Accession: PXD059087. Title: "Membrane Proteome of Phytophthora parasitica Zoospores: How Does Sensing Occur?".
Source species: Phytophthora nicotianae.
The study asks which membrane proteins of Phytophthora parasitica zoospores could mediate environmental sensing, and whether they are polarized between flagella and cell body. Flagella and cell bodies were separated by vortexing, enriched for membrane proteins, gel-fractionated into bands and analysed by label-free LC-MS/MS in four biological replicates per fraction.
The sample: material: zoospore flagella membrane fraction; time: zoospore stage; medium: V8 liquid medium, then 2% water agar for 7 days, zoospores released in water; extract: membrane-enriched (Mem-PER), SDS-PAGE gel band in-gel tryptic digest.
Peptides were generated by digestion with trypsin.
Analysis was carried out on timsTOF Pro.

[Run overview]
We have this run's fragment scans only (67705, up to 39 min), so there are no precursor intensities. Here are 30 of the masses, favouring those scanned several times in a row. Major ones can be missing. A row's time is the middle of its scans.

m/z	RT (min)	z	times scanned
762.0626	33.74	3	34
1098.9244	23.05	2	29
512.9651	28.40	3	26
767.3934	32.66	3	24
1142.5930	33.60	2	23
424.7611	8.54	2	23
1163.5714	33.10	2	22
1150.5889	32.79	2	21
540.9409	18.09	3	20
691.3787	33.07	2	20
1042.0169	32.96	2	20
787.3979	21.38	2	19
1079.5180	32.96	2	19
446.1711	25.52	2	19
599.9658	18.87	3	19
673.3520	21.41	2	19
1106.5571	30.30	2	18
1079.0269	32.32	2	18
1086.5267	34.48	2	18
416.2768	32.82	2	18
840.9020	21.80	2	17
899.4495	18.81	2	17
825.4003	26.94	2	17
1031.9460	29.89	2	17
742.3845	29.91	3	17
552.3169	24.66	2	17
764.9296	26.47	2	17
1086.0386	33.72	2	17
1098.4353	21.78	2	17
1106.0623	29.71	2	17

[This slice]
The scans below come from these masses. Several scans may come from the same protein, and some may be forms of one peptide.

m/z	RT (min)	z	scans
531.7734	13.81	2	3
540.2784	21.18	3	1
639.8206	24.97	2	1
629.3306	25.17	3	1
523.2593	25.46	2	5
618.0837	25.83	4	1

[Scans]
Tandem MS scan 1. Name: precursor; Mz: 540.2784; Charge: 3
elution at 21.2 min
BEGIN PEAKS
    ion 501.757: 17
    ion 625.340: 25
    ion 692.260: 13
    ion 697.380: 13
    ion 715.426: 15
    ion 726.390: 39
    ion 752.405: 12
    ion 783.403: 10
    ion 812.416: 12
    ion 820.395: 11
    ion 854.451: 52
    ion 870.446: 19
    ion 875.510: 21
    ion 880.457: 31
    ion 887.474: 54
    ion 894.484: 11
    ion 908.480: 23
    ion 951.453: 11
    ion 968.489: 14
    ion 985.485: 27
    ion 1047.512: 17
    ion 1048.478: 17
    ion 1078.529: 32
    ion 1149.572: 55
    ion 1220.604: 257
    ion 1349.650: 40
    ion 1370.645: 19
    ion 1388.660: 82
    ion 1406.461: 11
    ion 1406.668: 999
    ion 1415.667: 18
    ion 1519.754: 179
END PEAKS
Putative IDs:
1. VIGEAFDGDSLRPSR (0.99)
Source protein: ELMO domain-containing protein (L915_12148, W2GHM1)
Assignments: 501.757 = y_9^2+ | 715.426 = y_6 | 870.446 = y_8-NH3 | 887.474 = y_8 | 985.485 = y_9-NH3 | 1149.572 = y_10 | 1220.604 = y_11 | 1349.650 = y_12 | 1388.660 = y_13-H2O | 1406.668 = y_13 | 1519.754 = y_14

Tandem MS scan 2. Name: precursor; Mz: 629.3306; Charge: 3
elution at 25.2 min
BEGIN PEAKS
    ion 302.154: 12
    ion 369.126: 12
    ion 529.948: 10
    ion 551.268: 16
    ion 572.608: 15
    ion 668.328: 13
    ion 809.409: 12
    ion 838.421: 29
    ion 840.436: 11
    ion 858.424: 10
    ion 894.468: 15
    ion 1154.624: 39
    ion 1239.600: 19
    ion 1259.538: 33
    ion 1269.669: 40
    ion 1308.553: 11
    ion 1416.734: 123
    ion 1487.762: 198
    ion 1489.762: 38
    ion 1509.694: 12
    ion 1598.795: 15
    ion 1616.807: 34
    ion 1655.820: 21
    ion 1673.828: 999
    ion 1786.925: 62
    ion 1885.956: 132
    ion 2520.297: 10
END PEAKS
Compared with scan 1, this peptide measures about 267.16 Da heavier. Moved by the same mass: scan 1's y_8 to 1154.624 (y_11 here), y_10 to 1416.734 (y_13 here), y_11 to 1487.762 (y_14 here), y_12 to 1616.807 (y_15 here), y_13 to 1673.828 (y_16 here).
Putative IDs:
1. VIGEAFDGDSLRPSRPVA (0.90)
Source protein: ELMO domain-containing protein (L915_12148, W2GHM1)
Assignments: 840.436 = b_16-H2O^2+ | 1154.624 = y_11 | 1269.669 = y_12 | 1416.734 = y_13 | 1487.762 = y_14 | 1598.795 = y_15-H2O | 1616.807 = y_15 | 1655.820 = y_16-H2O | 1673.828 = y_16 | 1786.925 = y_17

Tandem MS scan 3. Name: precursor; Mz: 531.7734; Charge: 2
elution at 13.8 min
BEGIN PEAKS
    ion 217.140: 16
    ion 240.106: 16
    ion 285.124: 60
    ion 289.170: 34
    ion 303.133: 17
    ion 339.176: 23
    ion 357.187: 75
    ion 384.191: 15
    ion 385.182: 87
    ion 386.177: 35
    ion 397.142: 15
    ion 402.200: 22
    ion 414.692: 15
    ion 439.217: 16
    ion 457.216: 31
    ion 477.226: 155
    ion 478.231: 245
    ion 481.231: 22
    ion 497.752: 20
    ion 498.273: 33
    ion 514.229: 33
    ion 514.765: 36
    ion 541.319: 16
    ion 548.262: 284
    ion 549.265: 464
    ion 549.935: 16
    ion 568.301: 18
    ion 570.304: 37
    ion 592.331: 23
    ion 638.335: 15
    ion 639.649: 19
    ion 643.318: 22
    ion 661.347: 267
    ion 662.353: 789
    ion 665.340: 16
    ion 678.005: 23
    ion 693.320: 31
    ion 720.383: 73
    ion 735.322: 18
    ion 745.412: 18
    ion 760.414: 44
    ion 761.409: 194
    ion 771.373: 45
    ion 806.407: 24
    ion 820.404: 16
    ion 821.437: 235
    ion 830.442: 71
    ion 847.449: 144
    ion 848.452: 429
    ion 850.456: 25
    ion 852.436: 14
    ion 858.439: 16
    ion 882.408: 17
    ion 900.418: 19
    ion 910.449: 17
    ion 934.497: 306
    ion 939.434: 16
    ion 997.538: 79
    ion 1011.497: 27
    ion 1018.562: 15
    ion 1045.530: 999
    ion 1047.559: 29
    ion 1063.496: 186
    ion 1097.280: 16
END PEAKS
Putative IDs:
1. QSSVLAGMNR (0.99)
Source protein: ELMO domain-containing protein (L915_12148, W2GHM1)
Assignments: 285.124 = b_3-H2O | 303.133 = b_3 | 384.191 = b_4-H2O | 402.200 = b_4 | 477.226 = y_4 | 548.262 = y_5 | 661.347 = y_6 | 760.414 = y_7 | 847.449 = y_8

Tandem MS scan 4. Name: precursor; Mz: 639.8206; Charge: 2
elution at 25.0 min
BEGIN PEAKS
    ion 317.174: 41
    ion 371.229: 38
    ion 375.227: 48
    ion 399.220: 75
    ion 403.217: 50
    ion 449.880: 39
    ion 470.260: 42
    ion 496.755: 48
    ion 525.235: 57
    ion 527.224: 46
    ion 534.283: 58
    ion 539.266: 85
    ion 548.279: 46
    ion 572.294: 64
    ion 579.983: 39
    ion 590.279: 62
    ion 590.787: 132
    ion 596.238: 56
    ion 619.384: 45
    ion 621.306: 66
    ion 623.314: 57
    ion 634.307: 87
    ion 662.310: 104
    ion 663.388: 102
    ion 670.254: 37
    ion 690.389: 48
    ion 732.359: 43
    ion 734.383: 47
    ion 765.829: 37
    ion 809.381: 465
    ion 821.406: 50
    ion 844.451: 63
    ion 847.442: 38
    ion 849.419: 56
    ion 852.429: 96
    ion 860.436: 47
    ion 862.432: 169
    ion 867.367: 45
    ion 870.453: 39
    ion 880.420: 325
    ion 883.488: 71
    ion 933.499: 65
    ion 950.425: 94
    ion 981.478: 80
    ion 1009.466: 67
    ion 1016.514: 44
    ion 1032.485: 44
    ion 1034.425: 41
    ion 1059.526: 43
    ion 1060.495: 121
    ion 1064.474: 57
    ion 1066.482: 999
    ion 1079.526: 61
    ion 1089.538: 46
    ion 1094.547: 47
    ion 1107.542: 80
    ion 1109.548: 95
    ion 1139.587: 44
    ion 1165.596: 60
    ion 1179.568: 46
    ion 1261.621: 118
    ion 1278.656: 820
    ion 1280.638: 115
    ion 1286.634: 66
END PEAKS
Compared with scan 1, the neutral mass is about 340.19 Da lighter. Moved by the same mass: that scan's y_10 to 809.381 (y_7 here), y_11 to 880.420 (y_8 here), y_12 to 1009.466 (y_9 here), y_13 to 1066.482 (y_10 here), y_14 to 1179.568 (y_11 here).
Putative IDs:
1. VIGEAFDGDSLR (0.99)
Source protein: ELMO domain-containing protein (L915_12148, W2GHM1)
Assignments: 371.229 = a_4 | 399.220 = b_4 | 470.260 = b_5 | 525.235 = y_10-NH3^2+ | 590.279 = y_11^2+ | 662.310 = y_6 | 732.359 = b_7 | 809.381 = y_7 | 880.420 = y_8 | 1009.466 = y_9 | 1066.482 = y_10 | 1179.568 = y_11

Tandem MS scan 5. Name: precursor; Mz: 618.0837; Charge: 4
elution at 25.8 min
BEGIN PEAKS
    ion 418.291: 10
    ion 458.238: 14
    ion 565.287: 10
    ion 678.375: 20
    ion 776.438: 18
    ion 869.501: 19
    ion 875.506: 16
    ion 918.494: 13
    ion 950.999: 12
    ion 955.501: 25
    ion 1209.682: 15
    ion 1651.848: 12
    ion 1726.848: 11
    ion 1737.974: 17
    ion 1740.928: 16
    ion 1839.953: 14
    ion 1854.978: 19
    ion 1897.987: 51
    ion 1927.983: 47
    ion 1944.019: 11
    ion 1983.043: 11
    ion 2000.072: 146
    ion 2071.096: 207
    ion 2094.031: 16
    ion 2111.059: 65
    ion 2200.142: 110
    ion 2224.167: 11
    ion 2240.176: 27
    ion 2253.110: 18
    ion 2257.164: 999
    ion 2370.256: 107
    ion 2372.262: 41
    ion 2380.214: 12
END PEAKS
Compared with scan 2, this peptide measures about 583.34 Da heavier. Moved by the same mass: that scan's y_11 to 1737.974 (y_17 here), y_13 to 2000.072 (y_19 here), y_14 to 2071.096 (y_20 here), y_15 to 2200.142 (y_21 here), y_16 to 2257.164 (y_22 here).
Putative IDs:
1. VIGEAFDGDSLRPSRPVAAISPSK (0.90)
Source protein: ELMO domain-containing protein (L915_12148, W2GHM1)
Assignments: 869.501 = y_9 | 918.494 = y_18-NH3^2+ | 1209.682 = y_12 | 1737.974 = y_17 | 1983.043 = y_19-NH3 | 2000.072 = y_19 | 2071.096 = y_20 | 2200.142 = y_21 | 2257.164 = y_22 | 2370.256 = y_23

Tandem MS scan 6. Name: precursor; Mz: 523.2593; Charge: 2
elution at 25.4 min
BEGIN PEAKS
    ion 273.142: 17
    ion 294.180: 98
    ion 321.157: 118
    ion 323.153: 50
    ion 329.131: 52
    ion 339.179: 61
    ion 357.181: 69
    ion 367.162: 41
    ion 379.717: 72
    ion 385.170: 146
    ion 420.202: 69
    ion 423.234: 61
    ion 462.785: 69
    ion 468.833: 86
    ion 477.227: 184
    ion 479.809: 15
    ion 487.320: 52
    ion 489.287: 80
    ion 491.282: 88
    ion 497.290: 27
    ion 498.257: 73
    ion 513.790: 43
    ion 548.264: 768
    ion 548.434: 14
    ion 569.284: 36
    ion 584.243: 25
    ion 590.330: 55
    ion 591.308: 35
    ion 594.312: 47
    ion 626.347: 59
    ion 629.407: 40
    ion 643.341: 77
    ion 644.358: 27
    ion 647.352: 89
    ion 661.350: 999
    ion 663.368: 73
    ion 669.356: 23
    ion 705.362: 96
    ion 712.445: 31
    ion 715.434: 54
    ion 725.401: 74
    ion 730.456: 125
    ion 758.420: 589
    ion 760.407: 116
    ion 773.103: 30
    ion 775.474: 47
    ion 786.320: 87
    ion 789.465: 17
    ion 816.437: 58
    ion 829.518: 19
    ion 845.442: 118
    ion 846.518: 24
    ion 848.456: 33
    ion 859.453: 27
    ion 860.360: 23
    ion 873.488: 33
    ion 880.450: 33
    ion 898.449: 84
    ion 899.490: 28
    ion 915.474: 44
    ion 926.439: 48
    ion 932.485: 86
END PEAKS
Compared with scan 3, the neutral mass is about 17.03 Da lighter. Shared peaks include that scan's y_4, y_5, y_6 and y_7. Moved by the same mass: that scan's b_4 to 385.170.
Putative IDs:
1. (pyro)-QSSVLAGMNR (0.99)
Source protein: ELMO domain-containing protein (L915_12148, W2GHM1)
Assignments: 367.162 = b_4-H2O | 385.170 = b_4 | 420.202 = y_3 | 477.227 = y_4 | 498.257 = b_5 | 548.264 = y_5 | 569.284 = b_6 | 661.350 = y_6 | 760.407 = y_7

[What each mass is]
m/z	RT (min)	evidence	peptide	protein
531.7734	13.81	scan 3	QSSVLAGMNR	ELMO domain-containing protein (W2GHM1)
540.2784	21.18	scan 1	VIGEAFDGDSLRPSR	ELMO domain-containing protein (W2GHM1)
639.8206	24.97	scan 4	VIGEAFDGDSLR	ELMO domain-containing protein (W2GHM1)
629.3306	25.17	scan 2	VIGEAFDGDSLRPSRPVA	ELMO domain-containing protein (W2GHM1)
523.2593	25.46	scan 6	(pyro)-QSSVLAGMNR	ELMO domain-containing protein (W2GHM1)
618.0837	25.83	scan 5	VIGEAFDGDSLRPSRPVAAISPSK	ELMO domain-containing protein (W2GHM1)

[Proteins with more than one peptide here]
- Scans 1, 2, 3, 4, 5 and 6: 5 peptides of ELMO domain-containing protein (L915_12148, W2GHM1). These scans cover residues 842-851 and 889-912 of its 938 residues.